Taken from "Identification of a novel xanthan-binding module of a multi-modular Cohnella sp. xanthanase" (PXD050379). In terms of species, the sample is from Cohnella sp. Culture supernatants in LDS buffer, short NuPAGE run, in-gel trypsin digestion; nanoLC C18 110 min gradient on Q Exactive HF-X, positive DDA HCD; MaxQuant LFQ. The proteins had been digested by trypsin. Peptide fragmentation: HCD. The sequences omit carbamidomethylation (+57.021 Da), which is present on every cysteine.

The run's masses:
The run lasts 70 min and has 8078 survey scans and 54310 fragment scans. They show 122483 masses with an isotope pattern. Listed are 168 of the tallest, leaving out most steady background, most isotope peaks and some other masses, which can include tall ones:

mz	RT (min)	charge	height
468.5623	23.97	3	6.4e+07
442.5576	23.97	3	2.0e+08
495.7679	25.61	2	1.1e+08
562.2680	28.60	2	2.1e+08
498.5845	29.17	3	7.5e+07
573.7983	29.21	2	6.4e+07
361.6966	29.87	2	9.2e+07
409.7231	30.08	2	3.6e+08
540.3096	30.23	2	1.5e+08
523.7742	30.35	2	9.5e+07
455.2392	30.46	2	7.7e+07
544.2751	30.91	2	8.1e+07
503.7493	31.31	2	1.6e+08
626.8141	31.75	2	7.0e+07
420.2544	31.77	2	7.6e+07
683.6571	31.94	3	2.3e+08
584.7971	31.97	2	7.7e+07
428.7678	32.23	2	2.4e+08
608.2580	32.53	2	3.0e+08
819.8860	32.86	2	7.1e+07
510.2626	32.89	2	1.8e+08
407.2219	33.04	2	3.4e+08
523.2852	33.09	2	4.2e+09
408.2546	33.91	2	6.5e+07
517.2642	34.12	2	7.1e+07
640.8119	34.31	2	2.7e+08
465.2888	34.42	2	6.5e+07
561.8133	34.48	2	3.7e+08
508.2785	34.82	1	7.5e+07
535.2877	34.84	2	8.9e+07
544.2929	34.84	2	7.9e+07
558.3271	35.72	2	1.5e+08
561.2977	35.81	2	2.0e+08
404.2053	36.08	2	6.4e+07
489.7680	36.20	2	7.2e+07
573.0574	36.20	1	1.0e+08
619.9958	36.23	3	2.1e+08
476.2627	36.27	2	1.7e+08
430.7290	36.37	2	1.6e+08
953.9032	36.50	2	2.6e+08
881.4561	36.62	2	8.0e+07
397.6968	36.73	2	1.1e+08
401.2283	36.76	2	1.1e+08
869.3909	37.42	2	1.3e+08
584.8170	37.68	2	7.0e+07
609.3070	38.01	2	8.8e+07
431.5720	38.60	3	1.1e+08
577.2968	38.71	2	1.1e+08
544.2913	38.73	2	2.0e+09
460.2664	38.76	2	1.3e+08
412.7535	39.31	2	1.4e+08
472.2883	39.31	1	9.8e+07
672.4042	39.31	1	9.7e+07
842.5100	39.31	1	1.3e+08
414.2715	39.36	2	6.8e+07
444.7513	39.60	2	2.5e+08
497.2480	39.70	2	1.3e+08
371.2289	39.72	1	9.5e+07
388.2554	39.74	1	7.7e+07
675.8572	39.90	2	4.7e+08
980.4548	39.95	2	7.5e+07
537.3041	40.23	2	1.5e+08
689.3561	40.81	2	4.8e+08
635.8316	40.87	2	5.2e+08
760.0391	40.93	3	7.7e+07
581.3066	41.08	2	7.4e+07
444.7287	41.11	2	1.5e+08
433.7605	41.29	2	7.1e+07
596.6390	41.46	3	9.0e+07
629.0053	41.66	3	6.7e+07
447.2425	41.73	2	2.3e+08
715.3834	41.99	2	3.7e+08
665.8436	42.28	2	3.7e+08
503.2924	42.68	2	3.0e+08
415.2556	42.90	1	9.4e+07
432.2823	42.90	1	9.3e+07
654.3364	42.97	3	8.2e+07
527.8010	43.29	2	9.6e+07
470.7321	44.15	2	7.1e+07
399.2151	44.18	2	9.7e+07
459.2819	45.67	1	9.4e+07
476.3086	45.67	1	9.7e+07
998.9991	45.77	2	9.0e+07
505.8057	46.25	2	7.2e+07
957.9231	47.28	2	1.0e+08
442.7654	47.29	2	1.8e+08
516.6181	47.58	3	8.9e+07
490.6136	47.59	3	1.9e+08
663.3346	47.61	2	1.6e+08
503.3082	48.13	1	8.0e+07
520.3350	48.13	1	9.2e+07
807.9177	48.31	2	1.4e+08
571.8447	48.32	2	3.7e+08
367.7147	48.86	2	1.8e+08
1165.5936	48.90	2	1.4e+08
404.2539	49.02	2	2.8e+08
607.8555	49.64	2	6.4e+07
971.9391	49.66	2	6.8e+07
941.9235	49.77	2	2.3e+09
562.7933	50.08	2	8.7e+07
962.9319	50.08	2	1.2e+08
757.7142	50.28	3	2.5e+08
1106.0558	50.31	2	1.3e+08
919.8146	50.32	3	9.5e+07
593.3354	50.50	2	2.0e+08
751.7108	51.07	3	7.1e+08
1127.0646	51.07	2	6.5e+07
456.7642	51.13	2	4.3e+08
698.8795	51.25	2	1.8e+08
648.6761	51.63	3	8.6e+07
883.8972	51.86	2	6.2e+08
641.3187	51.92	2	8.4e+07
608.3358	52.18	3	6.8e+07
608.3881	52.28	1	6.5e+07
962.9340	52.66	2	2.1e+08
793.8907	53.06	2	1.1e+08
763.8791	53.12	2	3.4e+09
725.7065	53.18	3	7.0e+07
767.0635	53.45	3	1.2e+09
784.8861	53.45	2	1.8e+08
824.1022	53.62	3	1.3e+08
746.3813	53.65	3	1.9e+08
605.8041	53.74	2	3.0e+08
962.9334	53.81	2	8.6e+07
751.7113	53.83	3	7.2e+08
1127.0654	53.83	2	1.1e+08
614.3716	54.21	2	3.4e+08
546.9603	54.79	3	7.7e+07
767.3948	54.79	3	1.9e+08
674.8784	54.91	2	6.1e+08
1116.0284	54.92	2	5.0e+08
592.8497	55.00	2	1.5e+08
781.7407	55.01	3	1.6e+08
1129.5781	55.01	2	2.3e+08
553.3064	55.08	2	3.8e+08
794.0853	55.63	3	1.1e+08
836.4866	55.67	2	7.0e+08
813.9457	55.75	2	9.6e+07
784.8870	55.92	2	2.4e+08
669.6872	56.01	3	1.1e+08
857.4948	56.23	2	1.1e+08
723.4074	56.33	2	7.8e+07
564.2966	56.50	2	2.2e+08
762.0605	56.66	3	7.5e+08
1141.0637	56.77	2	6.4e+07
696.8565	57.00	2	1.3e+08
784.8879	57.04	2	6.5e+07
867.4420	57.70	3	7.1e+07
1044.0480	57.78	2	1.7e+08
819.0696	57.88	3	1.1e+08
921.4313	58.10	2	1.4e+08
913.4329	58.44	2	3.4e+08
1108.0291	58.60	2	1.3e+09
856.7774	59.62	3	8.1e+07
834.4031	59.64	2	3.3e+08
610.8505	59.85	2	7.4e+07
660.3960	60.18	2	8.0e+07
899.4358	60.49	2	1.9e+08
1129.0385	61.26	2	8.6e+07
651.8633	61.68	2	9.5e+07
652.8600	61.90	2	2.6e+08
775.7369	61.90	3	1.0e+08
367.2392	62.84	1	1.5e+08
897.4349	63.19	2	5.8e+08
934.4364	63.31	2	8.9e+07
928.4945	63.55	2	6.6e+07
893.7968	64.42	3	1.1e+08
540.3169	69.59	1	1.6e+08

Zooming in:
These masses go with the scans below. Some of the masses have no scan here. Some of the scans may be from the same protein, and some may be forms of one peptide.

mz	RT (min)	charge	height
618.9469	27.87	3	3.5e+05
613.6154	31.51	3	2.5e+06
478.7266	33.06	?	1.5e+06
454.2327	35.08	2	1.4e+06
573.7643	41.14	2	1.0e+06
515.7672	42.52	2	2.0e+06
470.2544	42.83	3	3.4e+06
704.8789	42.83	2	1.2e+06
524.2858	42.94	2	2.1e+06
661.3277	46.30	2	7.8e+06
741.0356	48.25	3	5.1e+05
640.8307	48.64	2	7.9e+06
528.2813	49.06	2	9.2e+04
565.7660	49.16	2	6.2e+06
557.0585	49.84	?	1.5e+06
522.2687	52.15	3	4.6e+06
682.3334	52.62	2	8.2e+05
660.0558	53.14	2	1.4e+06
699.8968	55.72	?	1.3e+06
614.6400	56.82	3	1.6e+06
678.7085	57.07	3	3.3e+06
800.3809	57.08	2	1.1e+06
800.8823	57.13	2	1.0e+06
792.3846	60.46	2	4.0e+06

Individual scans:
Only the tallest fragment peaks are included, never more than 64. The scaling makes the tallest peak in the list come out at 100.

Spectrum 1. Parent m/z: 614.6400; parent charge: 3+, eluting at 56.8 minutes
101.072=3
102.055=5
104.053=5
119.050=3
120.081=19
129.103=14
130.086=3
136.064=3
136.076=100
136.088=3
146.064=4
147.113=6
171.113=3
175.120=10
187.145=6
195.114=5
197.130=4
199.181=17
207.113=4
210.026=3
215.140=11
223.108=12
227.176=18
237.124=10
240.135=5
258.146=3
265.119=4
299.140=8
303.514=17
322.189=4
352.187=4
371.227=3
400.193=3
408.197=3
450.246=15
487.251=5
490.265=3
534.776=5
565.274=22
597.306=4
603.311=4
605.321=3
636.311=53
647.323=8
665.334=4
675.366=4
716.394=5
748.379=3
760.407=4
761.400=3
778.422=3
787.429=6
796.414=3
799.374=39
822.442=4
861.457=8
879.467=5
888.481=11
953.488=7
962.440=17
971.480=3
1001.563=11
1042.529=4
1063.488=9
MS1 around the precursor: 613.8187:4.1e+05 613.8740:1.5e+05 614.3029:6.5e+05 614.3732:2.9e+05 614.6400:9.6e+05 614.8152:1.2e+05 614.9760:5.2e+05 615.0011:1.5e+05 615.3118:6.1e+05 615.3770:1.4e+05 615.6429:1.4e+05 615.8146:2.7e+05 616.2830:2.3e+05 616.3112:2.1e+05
What each peak is:
175.120: y1
322.189: y2
450.246: y3
565.274: y4
636.311: y5
799.374: y6
400.193: y6^2+
962.440: y7
1063.488: y8
258.146: b2
665.334: b5
778.422: b6
879.467: b7
1042.529: b8
240.135: b2-18
647.323: b5-18
760.407: b6-18
761.400: b6-17
861.457: b7-18
102.055: a1
187.145: internal-LT-28
197.130: internal-LT-18
199.181: internal-LL-28
215.140: internal-LT
227.176: internal-LL
237.124: internal-TY-28
265.119: internal-TY
408.197: internal-MYL
101.072: imm. Q
104.053: imm. M
120.081: imm. F
136.076: imm. Y
Suggested sequence: EKMYLLTYYADQFR picked at isotope +1 (99%)
From: Oligopeptidase F (pepF, A0ABT6TJ53, Cohnella hashimotonis)

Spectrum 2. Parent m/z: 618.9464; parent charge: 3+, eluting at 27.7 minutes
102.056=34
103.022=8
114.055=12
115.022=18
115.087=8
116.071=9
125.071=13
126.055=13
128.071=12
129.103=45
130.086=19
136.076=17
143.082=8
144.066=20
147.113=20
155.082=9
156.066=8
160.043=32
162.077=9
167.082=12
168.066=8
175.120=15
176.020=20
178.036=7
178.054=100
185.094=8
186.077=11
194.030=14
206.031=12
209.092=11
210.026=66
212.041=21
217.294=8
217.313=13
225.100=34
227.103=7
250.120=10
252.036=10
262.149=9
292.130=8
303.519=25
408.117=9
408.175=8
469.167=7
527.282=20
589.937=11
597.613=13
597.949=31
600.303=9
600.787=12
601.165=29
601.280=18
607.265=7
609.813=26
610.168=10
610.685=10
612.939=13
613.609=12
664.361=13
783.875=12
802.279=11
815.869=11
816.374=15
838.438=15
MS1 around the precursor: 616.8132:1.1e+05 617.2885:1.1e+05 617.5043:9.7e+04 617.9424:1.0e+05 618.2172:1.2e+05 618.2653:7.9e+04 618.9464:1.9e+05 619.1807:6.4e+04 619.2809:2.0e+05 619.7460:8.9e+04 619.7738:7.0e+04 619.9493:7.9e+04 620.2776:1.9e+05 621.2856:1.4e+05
What each peak is:
147.113: y1
838.438: y7
527.282: y9^2+
815.869: y14^2+
589.937: y15^3+
225.100: b2
469.167: b4
802.279: b7
129.103: y1-18
130.086: y1-17
783.875: y14-64^2+
597.613: precursor-64^3+
612.939: precursor-18^3+
102.056: imm. E
136.076: imm. Y
816.374: y14^2+ isotope
Suggested sequence: SHEDM(ox)ADSKYQALSEK (90%)
From: Oligopeptidase F (pepF, A0ABT6TJ53, Cohnella hashimotonis)

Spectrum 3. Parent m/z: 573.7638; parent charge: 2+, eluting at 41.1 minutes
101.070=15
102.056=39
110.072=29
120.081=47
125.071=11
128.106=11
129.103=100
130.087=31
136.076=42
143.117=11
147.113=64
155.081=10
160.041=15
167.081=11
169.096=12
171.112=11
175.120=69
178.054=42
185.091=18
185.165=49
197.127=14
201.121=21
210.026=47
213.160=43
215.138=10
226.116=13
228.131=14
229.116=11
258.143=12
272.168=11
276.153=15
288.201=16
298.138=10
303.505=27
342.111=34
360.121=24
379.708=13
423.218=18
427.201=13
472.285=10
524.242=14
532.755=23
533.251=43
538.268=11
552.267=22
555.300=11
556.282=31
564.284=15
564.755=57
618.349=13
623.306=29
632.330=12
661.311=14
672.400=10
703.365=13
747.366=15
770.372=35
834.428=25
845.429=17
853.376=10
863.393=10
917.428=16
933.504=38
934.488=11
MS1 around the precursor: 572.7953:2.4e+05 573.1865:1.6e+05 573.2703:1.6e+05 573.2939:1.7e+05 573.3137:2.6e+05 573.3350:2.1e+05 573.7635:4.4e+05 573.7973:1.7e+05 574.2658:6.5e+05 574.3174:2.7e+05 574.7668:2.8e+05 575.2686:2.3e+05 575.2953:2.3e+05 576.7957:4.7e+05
What each peak is:
147.113: y1
276.153: y2
423.218: y3
552.267: y4
623.306: y5
770.372: y6
129.103: y1-18
130.087: y1-17
258.143: y2-18
360.121: b3-17
101.070: a1
564.755: precursor-18^2+
102.056: imm. E
120.081: imm. F
Suggested sequence: QTM(ox)FAEFEK (99%)
From: Oligopeptidase F (pepF, A0ABT6TJ53, Cohnella hashimotonis)

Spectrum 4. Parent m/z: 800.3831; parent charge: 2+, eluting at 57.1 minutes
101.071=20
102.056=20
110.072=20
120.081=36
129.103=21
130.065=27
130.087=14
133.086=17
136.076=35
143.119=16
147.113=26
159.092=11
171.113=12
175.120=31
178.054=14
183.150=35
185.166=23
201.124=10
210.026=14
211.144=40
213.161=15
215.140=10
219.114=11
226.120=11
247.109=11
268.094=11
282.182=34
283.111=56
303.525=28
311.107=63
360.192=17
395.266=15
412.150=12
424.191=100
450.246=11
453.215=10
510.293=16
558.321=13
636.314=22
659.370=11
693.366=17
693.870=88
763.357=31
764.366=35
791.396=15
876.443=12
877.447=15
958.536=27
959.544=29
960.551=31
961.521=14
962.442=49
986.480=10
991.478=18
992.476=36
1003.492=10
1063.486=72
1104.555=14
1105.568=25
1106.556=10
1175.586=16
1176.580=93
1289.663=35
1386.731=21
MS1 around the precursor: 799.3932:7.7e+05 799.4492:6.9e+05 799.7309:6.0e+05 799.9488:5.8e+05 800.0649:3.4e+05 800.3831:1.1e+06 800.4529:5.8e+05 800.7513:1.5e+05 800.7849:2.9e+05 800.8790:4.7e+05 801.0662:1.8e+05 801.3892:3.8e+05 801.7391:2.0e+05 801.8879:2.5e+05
What each peak is:
175.120: y1
450.246: y3
636.314: y5
962.442: y7
1063.486: y8
1176.580: y9
1289.663: y10
311.107: b2
424.191: b3
247.109: b2-64
360.192: b3-64
283.111: a2
101.071: imm. Q
120.081: imm. F
136.076: imm. Y
Suggested sequence: M(ox)YLLTYYADQFR (99%)
From: Oligopeptidase F (pepF, A0ABT6TJ53, Cohnella hashimotonis)

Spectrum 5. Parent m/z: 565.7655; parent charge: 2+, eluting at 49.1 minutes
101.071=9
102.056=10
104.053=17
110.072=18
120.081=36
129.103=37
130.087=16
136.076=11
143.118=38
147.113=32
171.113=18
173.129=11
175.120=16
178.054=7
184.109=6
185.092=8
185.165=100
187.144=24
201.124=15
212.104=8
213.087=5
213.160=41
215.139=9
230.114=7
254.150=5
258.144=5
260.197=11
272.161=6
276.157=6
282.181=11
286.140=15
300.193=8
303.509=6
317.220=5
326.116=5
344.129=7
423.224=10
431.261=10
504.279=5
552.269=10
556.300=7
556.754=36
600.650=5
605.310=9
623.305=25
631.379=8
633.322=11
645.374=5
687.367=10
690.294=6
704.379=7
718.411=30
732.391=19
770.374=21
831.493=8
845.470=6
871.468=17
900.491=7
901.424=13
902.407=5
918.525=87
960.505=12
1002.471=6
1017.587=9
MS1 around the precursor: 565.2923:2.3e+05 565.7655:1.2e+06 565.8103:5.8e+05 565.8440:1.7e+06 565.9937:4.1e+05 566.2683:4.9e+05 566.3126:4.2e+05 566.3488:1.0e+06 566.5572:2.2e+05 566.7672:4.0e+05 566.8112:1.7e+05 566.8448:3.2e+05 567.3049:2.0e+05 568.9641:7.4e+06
Against scan 3, this peptide measures about 16.00 Da lighter. The peaks in common include that scan's y1, y2, y3, y4, y5 and y6.
What each peak is:
147.113: y1
276.157: y2
423.224: y3
552.269: y4
623.305: y5
770.374: y6
901.424: y7
1002.471: y8
230.114: b2
129.103: y1-18
130.087: y1-17
258.144: y2-18
212.104: b2-18
213.087: b2-17
344.129: b3-17
690.294: b6-18
101.071: a1
556.754: precursor-18^2+
102.056: imm. E
104.053: imm. M
120.081: imm. F
Suggested sequence: QTMFAEFEK (99%)
From: Oligopeptidase F (pepF, A0ABT6TJ53, Cohnella hashimotonis)

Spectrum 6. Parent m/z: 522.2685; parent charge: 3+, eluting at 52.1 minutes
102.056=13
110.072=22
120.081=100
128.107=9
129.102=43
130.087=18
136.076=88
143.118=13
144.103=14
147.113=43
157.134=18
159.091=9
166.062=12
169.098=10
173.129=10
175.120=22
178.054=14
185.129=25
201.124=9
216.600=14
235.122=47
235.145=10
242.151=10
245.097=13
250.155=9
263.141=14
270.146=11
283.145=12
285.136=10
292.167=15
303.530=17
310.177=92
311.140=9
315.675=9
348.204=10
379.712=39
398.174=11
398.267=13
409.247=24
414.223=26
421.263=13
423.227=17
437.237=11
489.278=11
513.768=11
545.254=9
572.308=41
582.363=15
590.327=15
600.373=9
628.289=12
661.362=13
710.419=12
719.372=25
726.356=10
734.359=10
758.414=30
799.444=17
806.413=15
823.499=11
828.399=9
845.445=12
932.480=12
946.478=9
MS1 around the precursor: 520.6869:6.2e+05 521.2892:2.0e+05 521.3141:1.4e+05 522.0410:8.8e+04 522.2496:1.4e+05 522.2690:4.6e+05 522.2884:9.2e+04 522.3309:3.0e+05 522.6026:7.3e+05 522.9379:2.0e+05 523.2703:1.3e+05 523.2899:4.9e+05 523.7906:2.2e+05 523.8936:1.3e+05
What each peak is:
147.113: y1
310.177: y2
409.247: y3
572.308: y4
719.372: y5
806.413: y6
726.356: y11^2+
348.204: b3
129.102: y1-18
130.087: y1-17
292.167: y2-18
828.399: b7-18
398.174: internal-SFY
545.254: internal-PHFY
110.072: imm. H
120.081: imm. F
136.076: imm. Y
Suggested sequence: IPHFYTSFYVYK (99%)
From: Oligopeptidase F (pepF, A0ABT6TJ53, Cohnella hashimotonis)

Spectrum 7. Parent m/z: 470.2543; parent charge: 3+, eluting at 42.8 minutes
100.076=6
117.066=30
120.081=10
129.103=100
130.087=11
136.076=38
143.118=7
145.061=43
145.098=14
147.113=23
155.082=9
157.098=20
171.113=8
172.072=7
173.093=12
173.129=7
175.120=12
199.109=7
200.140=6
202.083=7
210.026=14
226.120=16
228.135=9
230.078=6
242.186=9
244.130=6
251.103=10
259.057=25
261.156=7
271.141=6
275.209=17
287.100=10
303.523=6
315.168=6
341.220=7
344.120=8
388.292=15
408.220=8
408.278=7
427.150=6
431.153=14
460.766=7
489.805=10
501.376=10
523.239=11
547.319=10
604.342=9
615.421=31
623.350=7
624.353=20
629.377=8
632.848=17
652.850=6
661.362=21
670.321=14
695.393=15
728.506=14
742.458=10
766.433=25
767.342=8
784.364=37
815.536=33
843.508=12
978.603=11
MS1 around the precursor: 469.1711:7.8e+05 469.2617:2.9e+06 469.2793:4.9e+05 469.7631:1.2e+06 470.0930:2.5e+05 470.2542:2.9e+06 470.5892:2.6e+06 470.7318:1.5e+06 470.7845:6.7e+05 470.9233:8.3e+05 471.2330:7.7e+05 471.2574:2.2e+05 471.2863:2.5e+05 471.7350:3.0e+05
What each peak is:
147.113: y1
275.209: y2
388.292: y3
501.376: y4
615.421: y5
728.506: y6
815.536: y7
978.603: y8
489.805: y8^2+
547.319: y9^2+
604.342: y10^2+
632.848: y11^2+
661.362: y12^2+
145.061: b2
202.083: b3
431.153: b5
129.103: y1-18
130.087: y1-17
652.850: y12-17^2+
117.066: a2
172.072: internal-GN
200.140: internal-IN-28
228.135: internal-IN
230.078: internal-ND
242.186: internal-LK
251.103: internal-YS
287.100: internal-GND
315.168: internal-SIN
341.220: internal-INI
344.120: internal-GGND
136.076: imm. Y
Suggested sequence: SGGNDYSINILKK (99%)
From: Oligopeptidase F (pepF, A0ABT6TJ53, Cohnella hashimotonis)

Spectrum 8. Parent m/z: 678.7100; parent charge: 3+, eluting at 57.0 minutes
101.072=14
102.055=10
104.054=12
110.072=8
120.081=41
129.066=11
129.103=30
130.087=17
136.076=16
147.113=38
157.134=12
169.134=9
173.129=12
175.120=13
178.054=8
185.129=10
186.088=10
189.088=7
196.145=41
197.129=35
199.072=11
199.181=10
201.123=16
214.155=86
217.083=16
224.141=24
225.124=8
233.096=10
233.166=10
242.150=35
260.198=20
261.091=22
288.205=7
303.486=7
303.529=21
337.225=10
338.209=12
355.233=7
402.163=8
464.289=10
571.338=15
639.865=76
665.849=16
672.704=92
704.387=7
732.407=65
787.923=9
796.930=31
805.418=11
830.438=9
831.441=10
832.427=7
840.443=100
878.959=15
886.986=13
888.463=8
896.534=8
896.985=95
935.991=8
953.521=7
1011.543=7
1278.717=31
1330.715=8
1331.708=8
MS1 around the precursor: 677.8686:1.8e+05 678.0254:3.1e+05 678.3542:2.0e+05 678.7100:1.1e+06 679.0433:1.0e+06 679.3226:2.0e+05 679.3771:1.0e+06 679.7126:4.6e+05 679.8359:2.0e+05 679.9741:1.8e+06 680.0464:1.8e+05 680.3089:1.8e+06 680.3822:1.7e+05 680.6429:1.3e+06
What each peak is:
147.113: y1
260.198: y2
464.289: y4
896.534: y7
1278.717: y11
639.865: y11^2+
732.407: y13^2+
796.930: y14^2+
840.443: y15^2+
896.985: y16^2+
953.521: y17^2+
242.150: b2
355.233: b3
129.103: y1-18
130.087: y1-17
787.923: y14-18^2+
831.441: y15-18^2+
888.463: y16-17^2+
224.141: b2-18
225.124: b2-17
337.225: b3-18
338.209: b3-17
805.418: b15-18^2+
878.959: b16-18^2+
935.991: b17-17^2+
101.072: a1
214.155: a2
672.704: precursor-18^3+
173.129: internal-LS-28
186.088: internal-GQ
189.088: internal-SE-28
199.072: internal-SE-18
201.123: internal-LS
217.083: internal-SE
402.163: internal-SEGQ
102.055: imm. E
120.081: imm. F
136.076: imm. Y
Suggested sequence: QILSEGQPAVDRYLGFLK (99%)
From: Oligopeptidase F (pepF, A0ABT6TJ53, Cohnella hashimotonis)

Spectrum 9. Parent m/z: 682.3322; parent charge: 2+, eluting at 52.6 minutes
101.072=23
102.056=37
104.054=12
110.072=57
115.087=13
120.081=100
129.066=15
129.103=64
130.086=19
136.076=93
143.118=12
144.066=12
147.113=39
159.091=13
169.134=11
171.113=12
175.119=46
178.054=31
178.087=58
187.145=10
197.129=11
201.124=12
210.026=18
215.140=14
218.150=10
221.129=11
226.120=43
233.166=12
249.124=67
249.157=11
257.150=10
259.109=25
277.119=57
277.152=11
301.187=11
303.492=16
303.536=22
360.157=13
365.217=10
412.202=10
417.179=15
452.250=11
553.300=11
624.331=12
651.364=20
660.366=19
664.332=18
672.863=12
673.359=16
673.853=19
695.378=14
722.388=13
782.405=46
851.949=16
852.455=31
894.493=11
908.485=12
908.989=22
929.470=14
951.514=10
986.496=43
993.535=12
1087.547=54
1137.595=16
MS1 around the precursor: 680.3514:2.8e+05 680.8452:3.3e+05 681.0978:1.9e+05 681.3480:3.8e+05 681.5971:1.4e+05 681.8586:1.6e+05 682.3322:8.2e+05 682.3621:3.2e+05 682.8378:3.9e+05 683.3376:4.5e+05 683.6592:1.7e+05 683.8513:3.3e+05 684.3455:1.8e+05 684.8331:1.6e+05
What each peak is:
147.113: y1
218.150: y2
365.217: y3
452.250: y4
553.300: y5
624.331: y6
695.378: y7
782.405: y8
929.470: y9
986.496: y10
1087.547: y11
277.119: b2
129.103: y1-18
130.086: y1-17
201.124: y2-17
259.109: b2-18
360.157: b3-18
417.179: b4-18
178.087: a1
249.124: a2
120.081: imm. F
136.076: imm. Y
Suggested sequence: (ac)-YATGFSAATSFAK (85%)
From: Oligopeptidase F (pepF, A0ABT6TJ53, Cohnella hashimotonis)

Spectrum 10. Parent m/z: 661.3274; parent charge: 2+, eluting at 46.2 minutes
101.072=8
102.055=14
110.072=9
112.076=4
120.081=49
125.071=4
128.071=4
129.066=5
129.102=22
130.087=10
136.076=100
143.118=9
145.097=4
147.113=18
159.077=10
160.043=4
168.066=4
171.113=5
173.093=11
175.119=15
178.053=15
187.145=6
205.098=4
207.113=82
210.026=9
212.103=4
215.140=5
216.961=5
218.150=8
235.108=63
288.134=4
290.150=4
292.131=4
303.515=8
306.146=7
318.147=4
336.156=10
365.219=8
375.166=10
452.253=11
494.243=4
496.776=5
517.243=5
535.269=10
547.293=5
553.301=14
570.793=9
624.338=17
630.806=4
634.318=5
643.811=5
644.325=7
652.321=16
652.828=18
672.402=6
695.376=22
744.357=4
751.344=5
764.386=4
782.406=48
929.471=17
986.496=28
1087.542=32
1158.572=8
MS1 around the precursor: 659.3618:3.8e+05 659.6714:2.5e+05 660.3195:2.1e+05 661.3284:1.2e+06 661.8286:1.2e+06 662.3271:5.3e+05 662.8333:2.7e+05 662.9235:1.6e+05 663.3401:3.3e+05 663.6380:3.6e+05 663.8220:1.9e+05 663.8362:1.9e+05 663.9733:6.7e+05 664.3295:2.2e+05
Relative to scan 9, the neutral mass is about 42.01 Da lighter. The peaks in common include that scan's y4, y5, y6, y7, y8, y9, y10 and y11. Moved by the same mass: scan 9's b2 to 235.108.
What each peak is:
147.113: y1
218.150: y2
365.219: y3
452.253: y4
553.301: y5
624.338: y6
695.376: y7
782.406: y8
929.471: y9
986.496: y10
1087.542: y11
1158.572: y12
235.108: b2
336.156: b3
129.102: y1-18
130.087: y1-17
764.386: y8-18
535.269: y11-18^2+
570.793: y12-18^2+
318.147: b3-18
375.166: b4-18
751.344: b8-18
207.113: a2
652.321: precursor-18^2+
145.097: internal-AT-28
159.077: internal-TG
173.093: internal-AT
205.098: internal-GF
288.134: internal-TGF-18
292.131: internal-GFS
306.146: internal-TGF
120.081: imm. F
136.076: imm. Y
652.828: precursor-18^2+ isotope
Suggested sequence: YATGFSAATSFAK (99%)
From: Oligopeptidase F (pepF, A0ABT6TJ53, Cohnella hashimotonis)

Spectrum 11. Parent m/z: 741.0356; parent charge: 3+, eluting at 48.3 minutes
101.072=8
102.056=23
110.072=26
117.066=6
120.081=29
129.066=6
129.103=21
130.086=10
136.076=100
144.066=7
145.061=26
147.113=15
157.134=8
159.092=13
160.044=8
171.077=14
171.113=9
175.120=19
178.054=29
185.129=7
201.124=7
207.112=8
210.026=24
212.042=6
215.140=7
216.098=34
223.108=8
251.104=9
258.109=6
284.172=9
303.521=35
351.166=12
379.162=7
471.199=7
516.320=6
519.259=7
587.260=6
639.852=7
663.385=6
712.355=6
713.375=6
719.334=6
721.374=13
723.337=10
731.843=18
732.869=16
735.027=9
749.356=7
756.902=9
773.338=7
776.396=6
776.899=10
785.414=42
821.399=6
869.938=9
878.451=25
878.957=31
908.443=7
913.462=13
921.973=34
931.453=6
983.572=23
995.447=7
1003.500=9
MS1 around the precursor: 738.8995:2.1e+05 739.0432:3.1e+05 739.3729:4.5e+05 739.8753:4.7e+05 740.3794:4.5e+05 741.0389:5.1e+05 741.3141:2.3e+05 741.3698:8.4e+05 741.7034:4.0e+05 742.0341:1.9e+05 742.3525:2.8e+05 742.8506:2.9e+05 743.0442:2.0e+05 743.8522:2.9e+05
What each peak is:
147.113: y1
284.172: y2
983.572: y8
639.852: y11^2+
756.902: y13^2+
785.414: y14^2+
878.451: y15^2+
921.973: y16^2+
1003.500: y17^2+
145.061: b2
216.098: b3
379.162: b4
129.103: y1-18
130.086: y1-17
776.899: y14-17^2+
869.938: y15-17^2+
913.462: y16-17^2+
117.066: a2
351.166: a4
735.027: precursor-18^3+
101.072: internal-GA-28
129.066: internal-GA
223.108: internal-YS-28
251.104: internal-YS
110.072: imm. H
136.076: imm. Y
159.092: imm. W
878.957: y15^2+ isotope
Suggested sequence: SGAYSWGAYGTHPYVLLNHK (99%)
From: Oligopeptidase F (pepF, A0ABT6TJ53, Cohnella hashimotonis)

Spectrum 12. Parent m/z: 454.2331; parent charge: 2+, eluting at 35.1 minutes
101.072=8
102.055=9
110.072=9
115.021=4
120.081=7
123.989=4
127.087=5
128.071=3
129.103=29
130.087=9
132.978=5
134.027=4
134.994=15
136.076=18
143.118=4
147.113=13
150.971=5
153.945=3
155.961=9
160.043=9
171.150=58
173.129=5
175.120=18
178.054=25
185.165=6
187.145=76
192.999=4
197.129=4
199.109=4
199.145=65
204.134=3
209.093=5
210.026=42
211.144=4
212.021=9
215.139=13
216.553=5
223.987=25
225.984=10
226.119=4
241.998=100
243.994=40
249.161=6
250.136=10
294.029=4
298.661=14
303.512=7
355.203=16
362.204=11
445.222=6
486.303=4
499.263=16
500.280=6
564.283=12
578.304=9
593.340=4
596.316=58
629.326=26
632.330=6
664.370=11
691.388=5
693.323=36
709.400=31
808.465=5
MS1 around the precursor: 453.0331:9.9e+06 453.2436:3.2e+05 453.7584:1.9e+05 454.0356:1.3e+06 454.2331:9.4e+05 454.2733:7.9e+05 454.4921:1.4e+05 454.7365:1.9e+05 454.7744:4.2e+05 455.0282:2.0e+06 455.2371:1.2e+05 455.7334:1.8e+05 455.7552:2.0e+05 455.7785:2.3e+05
What each peak is:
175.120: y1
564.283: y4
693.323: y5
215.139: b2
500.280: y4-64
629.326: y5-64
197.129: b2-18
187.145: a2
445.222: precursor-18^2+
102.055: imm. E
Suggested sequence: TLEEM(ox)LR (90%)
From: Oligopeptidase F (pepF, A0ABT6TJ53, Cohnella hashimotonis)

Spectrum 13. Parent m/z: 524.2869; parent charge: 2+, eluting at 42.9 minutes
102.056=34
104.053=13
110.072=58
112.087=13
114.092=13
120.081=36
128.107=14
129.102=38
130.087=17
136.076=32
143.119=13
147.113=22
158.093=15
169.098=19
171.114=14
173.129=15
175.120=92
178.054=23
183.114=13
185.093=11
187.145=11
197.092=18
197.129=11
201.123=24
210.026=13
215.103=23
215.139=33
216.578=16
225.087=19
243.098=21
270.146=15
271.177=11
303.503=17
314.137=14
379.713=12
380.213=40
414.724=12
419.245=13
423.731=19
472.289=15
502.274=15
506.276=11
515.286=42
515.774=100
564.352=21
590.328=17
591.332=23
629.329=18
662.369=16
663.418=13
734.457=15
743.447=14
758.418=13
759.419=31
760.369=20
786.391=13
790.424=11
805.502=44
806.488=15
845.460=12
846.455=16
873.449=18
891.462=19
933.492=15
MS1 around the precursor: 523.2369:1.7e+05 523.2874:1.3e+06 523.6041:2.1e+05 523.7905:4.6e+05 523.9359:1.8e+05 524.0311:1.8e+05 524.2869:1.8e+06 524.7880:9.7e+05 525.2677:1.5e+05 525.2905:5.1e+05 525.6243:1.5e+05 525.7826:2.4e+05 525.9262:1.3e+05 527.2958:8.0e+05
What each peak is:
175.120: y1
419.245: y3
790.424: y6
891.462: y7
629.329: b5
760.369: b6
873.449: b7
158.093: y1-17
271.177: y2-17
845.460: a7
515.286: precursor-18^2+
515.774: precursor-17^2+
102.056: imm. E
104.053: imm. M
112.087: imm. R-17
Suggested sequence: RTLEEMLR (99%)
From: Oligopeptidase F (pepF, A0ABT6TJ53, Cohnella hashimotonis)

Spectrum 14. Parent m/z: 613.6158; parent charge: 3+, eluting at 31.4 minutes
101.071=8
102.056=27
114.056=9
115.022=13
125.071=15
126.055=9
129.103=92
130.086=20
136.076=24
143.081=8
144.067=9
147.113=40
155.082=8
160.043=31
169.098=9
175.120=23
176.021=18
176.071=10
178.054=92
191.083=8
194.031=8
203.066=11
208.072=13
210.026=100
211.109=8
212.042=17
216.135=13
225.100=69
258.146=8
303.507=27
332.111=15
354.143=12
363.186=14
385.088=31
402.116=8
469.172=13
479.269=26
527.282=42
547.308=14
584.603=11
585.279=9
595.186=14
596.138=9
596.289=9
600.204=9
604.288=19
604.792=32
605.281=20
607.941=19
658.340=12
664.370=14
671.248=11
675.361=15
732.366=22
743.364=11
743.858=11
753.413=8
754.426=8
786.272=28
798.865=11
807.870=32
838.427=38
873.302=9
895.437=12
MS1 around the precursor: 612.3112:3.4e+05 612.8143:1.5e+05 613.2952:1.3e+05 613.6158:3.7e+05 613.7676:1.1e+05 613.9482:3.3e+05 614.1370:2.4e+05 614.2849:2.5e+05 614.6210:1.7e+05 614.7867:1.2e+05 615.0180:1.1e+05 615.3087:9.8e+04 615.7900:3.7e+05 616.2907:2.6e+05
Compared with scan 2, this peptide measures about 15.99 Da lighter. Shared peaks include scan 2's b2, b4, y1, y7 and y9^2+. Moved by the same mass, divided by the ion's charge: that scan's b7 to 786.272, y14^2+ to 807.870, y15^3+ to 584.603.
What each peak is:
147.113: y1
363.186: y3
547.308: y5
675.361: y6
838.427: y7
527.282: y9^2+
807.870: y14^2+
584.603: y15^3+
225.100: b2
354.143: b3
469.172: b4
600.204: b5
671.248: b6
786.272: b7
873.302: b8
129.103: y1-18
130.086: y1-17
258.146: y2-18
658.340: y6-17
798.865: y14-18^2+
607.941: precursor-17^3+
101.071: imm. Q
102.056: imm. E
136.076: imm. Y
Suggested sequence: SHEDMADSKYQALSEK (99%)
From: Oligopeptidase F (pepF, A0ABT6TJ53, Cohnella hashimotonis)

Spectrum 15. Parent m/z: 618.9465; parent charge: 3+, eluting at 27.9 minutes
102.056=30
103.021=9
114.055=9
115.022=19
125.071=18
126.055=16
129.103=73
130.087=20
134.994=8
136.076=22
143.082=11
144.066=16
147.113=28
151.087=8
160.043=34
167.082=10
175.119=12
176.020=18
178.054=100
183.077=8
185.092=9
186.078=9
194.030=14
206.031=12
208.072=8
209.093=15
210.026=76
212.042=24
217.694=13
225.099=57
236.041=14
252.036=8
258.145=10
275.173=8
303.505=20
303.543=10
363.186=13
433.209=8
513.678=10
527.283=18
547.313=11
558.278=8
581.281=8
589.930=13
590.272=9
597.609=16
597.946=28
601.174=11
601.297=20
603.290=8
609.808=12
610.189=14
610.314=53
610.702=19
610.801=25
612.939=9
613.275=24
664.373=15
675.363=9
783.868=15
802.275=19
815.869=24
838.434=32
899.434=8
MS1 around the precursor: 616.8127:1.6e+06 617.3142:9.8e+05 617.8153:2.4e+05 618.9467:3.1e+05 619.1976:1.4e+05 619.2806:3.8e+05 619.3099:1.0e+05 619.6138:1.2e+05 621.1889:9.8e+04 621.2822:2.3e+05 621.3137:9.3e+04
Same precursor as scan 2 and at about the same time. Recurring here: scan 2's b2, b7, y1, y7, y9^2+ and y14^2+.
What each peak is:
147.113: y1
363.186: y3
547.313: y5
675.363: y6
838.434: y7
527.283: y9^2+
815.869: y14^2+
225.099: b2
802.275: b7
129.103: y1-18
130.087: y1-17
258.145: y2-18
783.868: y14-64^2+
597.609: precursor-64^3+
612.939: precursor-18^3+
613.275: precursor-17^3+
102.056: imm. E
136.076: imm. Y
597.946: precursor-64^3+ isotope
Suggested sequence: SHEDM(ox)ADSKYQALSEK (90%)
From: Oligopeptidase F (pepF, A0ABT6TJ53, Cohnella hashimotonis)

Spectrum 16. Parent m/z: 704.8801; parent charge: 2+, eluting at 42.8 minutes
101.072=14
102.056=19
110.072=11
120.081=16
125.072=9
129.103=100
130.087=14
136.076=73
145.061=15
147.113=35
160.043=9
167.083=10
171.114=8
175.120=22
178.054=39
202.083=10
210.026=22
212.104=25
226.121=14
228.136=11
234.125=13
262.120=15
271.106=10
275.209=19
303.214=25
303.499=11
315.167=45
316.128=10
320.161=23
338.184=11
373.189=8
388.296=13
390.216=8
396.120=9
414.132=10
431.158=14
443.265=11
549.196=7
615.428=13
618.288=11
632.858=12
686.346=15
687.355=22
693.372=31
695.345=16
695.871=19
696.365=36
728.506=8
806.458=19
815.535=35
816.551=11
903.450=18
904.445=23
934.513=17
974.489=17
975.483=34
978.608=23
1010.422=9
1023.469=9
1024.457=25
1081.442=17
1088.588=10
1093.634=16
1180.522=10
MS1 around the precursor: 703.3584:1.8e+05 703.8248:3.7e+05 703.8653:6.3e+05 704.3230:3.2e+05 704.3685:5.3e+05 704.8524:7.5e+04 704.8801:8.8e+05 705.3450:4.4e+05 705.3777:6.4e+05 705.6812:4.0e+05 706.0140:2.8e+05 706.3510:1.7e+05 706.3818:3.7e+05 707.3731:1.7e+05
Same neutral mass as scan 7, at another charge and at about the same time. Recurring here: scan 7's y1, y2, y3, y5, y6, y7, y8 and y11^2+.
What each peak is:
147.113: y1
275.209: y2
388.296: y3
615.428: y5
728.506: y6
815.535: y7
978.608: y8
1093.634: y9
632.858: y11^2+
145.061: b2
202.083: b3
316.128: b4
431.158: b5
129.103: y1-18
130.087: y1-17
414.132: b5-17
695.871: precursor-18^2+
696.365: precursor-17^2+
315.167: internal-SIN
136.076: imm. Y
Suggested sequence: SGGNDYSINILKK (99%)
From: Oligopeptidase F (pepF, A0ABT6TJ53, Cohnella hashimotonis)

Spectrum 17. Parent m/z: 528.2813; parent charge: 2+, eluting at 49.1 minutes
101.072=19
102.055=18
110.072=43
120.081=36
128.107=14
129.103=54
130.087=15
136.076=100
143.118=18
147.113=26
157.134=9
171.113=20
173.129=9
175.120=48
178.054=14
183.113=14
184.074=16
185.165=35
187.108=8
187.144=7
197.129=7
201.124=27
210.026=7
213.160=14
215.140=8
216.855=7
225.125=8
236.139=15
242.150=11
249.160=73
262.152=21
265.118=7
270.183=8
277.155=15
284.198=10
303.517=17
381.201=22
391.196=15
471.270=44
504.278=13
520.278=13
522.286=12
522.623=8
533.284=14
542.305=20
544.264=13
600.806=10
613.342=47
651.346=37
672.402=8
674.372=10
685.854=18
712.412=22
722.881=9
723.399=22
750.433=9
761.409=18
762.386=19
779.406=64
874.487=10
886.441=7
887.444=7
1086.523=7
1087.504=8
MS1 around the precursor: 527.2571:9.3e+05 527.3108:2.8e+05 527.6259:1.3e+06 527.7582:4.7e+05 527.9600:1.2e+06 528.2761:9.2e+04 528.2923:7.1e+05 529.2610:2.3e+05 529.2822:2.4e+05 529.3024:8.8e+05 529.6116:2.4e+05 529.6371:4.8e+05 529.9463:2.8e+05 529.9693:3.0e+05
What each peak is:
175.120: y1
262.152: y2
391.196: y3
504.278: y4
651.346: y5
779.406: y6
277.155: b2
762.386: y6-17
381.201: y6-18^2+
874.487: y7-18
249.160: a2
101.072: imm. Q
102.055: imm. E
120.081: imm. F
136.076: imm. Y
Suggested sequence: YIQFLESR (99%)
From: Oligopeptidase F (pepF, A0ABT6TJ53, Cohnella hashimotonis)

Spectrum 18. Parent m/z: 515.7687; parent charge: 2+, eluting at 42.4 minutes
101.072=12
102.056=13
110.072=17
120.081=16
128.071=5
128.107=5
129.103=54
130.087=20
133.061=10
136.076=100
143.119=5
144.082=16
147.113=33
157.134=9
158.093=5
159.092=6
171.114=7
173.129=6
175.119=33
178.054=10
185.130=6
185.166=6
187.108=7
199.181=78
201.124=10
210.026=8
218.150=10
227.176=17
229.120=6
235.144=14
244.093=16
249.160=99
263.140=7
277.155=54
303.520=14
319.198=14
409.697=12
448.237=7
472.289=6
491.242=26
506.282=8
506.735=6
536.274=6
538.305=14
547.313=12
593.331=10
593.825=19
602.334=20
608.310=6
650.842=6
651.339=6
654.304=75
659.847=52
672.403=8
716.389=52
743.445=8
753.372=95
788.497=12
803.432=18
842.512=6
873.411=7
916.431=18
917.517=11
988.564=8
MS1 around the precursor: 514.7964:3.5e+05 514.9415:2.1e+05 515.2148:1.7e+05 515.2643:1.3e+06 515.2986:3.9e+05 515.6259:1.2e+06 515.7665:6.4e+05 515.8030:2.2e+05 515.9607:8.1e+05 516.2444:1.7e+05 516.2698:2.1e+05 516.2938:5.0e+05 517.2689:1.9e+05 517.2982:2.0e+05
What each peak is:
175.119: y1
491.242: y4
654.304: y5
753.372: y6
916.431: y7
277.155: b2
158.093: y1-17
249.160: a2
136.076: imm. Y
Suggested sequence: LYVYANMR picked at isotope +1 (99%)
From: Oligopeptidase F (pepF, A0ABT6TJ53, Cohnella hashimotonis)

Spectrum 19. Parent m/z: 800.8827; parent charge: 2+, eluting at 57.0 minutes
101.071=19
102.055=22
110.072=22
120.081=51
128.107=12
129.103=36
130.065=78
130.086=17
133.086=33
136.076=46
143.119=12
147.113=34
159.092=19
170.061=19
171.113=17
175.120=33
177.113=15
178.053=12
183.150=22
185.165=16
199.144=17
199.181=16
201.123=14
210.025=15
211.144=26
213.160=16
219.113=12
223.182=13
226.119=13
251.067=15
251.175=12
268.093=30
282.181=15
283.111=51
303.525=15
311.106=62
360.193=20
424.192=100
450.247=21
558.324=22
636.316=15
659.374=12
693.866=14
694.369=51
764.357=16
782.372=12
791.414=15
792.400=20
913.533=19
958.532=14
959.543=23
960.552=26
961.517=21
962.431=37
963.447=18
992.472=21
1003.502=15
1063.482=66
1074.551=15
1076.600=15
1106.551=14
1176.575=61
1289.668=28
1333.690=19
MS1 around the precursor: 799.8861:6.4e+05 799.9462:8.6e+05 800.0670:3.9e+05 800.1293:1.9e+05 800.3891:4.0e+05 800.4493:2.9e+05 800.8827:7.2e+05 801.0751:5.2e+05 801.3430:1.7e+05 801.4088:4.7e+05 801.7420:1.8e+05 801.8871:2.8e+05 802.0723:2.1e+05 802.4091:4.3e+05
What each peak is:
175.120: y1
450.247: y3
636.316: y5
962.431: y7
1063.482: y8
1176.575: y9
1289.668: y10
311.106: b2
424.192: b3
360.193: b3-64
283.111: a2
101.071: imm. Q
120.081: imm. F
136.076: imm. Y
Suggested sequence: M(ox)YLLTYYADQFR picked at isotope +1 (99%)
From: Oligopeptidase F (pepF, A0ABT6TJ53, Cohnella hashimotonis)

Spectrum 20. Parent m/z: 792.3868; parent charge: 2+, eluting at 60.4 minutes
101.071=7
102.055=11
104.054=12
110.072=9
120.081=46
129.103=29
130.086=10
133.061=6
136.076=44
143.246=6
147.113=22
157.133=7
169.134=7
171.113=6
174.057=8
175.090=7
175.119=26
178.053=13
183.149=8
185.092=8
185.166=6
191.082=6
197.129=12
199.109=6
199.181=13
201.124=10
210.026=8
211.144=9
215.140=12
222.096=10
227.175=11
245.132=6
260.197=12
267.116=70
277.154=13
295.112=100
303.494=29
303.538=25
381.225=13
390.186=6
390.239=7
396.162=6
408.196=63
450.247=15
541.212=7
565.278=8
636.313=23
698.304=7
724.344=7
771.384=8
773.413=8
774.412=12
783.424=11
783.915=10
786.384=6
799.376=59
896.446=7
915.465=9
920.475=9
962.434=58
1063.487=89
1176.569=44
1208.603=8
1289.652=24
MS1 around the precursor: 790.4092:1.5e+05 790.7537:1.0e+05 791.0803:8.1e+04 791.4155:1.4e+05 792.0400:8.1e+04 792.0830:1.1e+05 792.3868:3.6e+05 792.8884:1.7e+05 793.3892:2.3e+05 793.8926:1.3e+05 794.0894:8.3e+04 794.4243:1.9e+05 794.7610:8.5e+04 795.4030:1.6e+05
Against scan 4, the neutral mass is about 15.99 Da lighter. Recurring here: scan 4's y1, y3, y5, y7, y8, y9 and y10. Moved by the same mass: scan 4's b2 to 295.112, b3 to 408.196.
What each peak is:
175.119: y1
450.247: y3
565.278: y4
636.313: y5
799.376: y6
962.434: y7
1063.487: y8
1176.569: y9
1289.652: y10
295.112: b2
408.196: b3
390.186: b3-18
267.116: a2
197.129: internal-LT-18
199.181: internal-LL-28
215.140: internal-LT
227.175: internal-LL
277.154: internal-YL
390.239: internal-YLL
101.071: imm. Q
104.054: imm. M
120.081: imm. F
136.076: imm. Y
Suggested sequence: MYLLTYYADQFR (99%)
From: Oligopeptidase F (pepF, A0ABT6TJ53, Cohnella hashimotonis)

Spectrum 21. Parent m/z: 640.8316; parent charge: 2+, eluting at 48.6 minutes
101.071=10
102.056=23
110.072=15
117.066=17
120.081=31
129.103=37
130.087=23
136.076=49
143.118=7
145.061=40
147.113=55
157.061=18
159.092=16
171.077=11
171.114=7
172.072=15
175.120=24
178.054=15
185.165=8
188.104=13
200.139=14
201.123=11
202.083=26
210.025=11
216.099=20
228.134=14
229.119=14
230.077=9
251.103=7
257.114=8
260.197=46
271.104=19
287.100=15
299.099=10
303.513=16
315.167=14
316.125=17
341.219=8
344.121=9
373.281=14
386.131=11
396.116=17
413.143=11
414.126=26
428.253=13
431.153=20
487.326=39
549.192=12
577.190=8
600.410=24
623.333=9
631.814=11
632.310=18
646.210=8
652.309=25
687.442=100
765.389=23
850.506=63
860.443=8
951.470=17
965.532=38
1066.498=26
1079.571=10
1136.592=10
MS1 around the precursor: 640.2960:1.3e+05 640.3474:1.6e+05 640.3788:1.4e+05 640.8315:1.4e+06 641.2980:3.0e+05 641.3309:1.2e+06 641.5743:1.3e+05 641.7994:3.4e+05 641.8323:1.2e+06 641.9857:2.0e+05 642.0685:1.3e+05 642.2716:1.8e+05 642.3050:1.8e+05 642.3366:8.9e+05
Compared with scan 7, this peptide measures about 128.09 Da lighter. The peaks in common include that scan's b2, b3, b5 and y1. Shifted by that mass: scan 7's y3 to 260.197 (y2 here), y4 to 373.281 (y3 here), y5 to 487.326 (y4 here), y6 to 600.410 (y5 here), y7 to 687.442 (y6 here).
What each peak is:
147.113: y1
260.197: y2
373.281: y3
487.326: y4
600.410: y5
687.442: y6
850.506: y7
965.532: y8
1079.571: y9
1136.592: y10
145.061: b2
202.083: b3
316.125: b4
431.153: b5
129.103: y1-18
130.087: y1-17
299.099: b4-17
413.143: b5-18
414.126: b5-17
577.190: b6-17
117.066: a2
632.310: precursor-17^2+
172.072: internal-GN
200.139: internal-IN-28
201.123: internal-SI
228.134: internal-IN
230.077: internal-ND
251.103: internal-YS
287.100: internal-GND
315.167: internal-SIN
341.219: internal-INI
344.121: internal-GGND
428.253: internal-SINI
136.076: imm. Y
Suggested sequence: SGGNDYSINILK (99%)
From: Oligopeptidase F (pepF, A0ABT6TJ53, Cohnella hashimotonis)

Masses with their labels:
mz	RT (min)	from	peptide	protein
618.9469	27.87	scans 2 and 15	SHEDM(ox)ADSKYQALSEK	pepF
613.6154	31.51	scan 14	SHEDMADSKYQALSEK	pepF
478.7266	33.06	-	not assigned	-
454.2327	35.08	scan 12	TLEEM(ox)LR	pepF
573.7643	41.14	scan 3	QTM(ox)FAEFEK	pepF
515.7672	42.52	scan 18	LYVYANMR picked at isotope +1	pepF
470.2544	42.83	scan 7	SGGNDYSINILKK	pepF
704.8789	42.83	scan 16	SGGNDYSINILKK	pepF
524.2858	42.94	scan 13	RTLEEMLR	pepF
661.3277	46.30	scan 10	YATGFSAATSFAK	pepF
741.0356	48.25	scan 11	SGAYSWGAYGTHPYVLLNHK	pepF
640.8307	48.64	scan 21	SGGNDYSINILK	pepF
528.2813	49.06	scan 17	YIQFLESR	pepF
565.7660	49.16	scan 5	QTMFAEFEK	pepF
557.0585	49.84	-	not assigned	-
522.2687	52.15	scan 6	IPHFYTSFYVYK	pepF
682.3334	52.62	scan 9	(ac)-YATGFSAATSFAK	pepF
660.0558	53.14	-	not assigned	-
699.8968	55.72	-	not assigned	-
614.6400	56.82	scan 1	EKMYLLTYYADQFR picked at isotope +1	pepF
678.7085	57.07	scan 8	QILSEGQPAVDRYLGFLK	pepF
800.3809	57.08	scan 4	M(ox)YLLTYYADQFR	pepF
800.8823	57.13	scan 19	M(ox)YLLTYYADQFR picked at isotope +1	pepF
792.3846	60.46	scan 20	MYLLTYYADQFR	pepF

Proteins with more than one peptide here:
- Scans 1, 2, 3, 4, 5, 6, 7, 8, 9, 10, 11, 12, 13, 14, 15, 16, 17, 18, 19, 20 and 21: 14 peptides of Oligopeptidase F (pepF, A0ABT6TJ53, Cohnella hashimotonis). These scans cover residues 72-95, 137-144, 200-207, 358-377, 439-452, 458-466 and 512-567 of its 598 residues.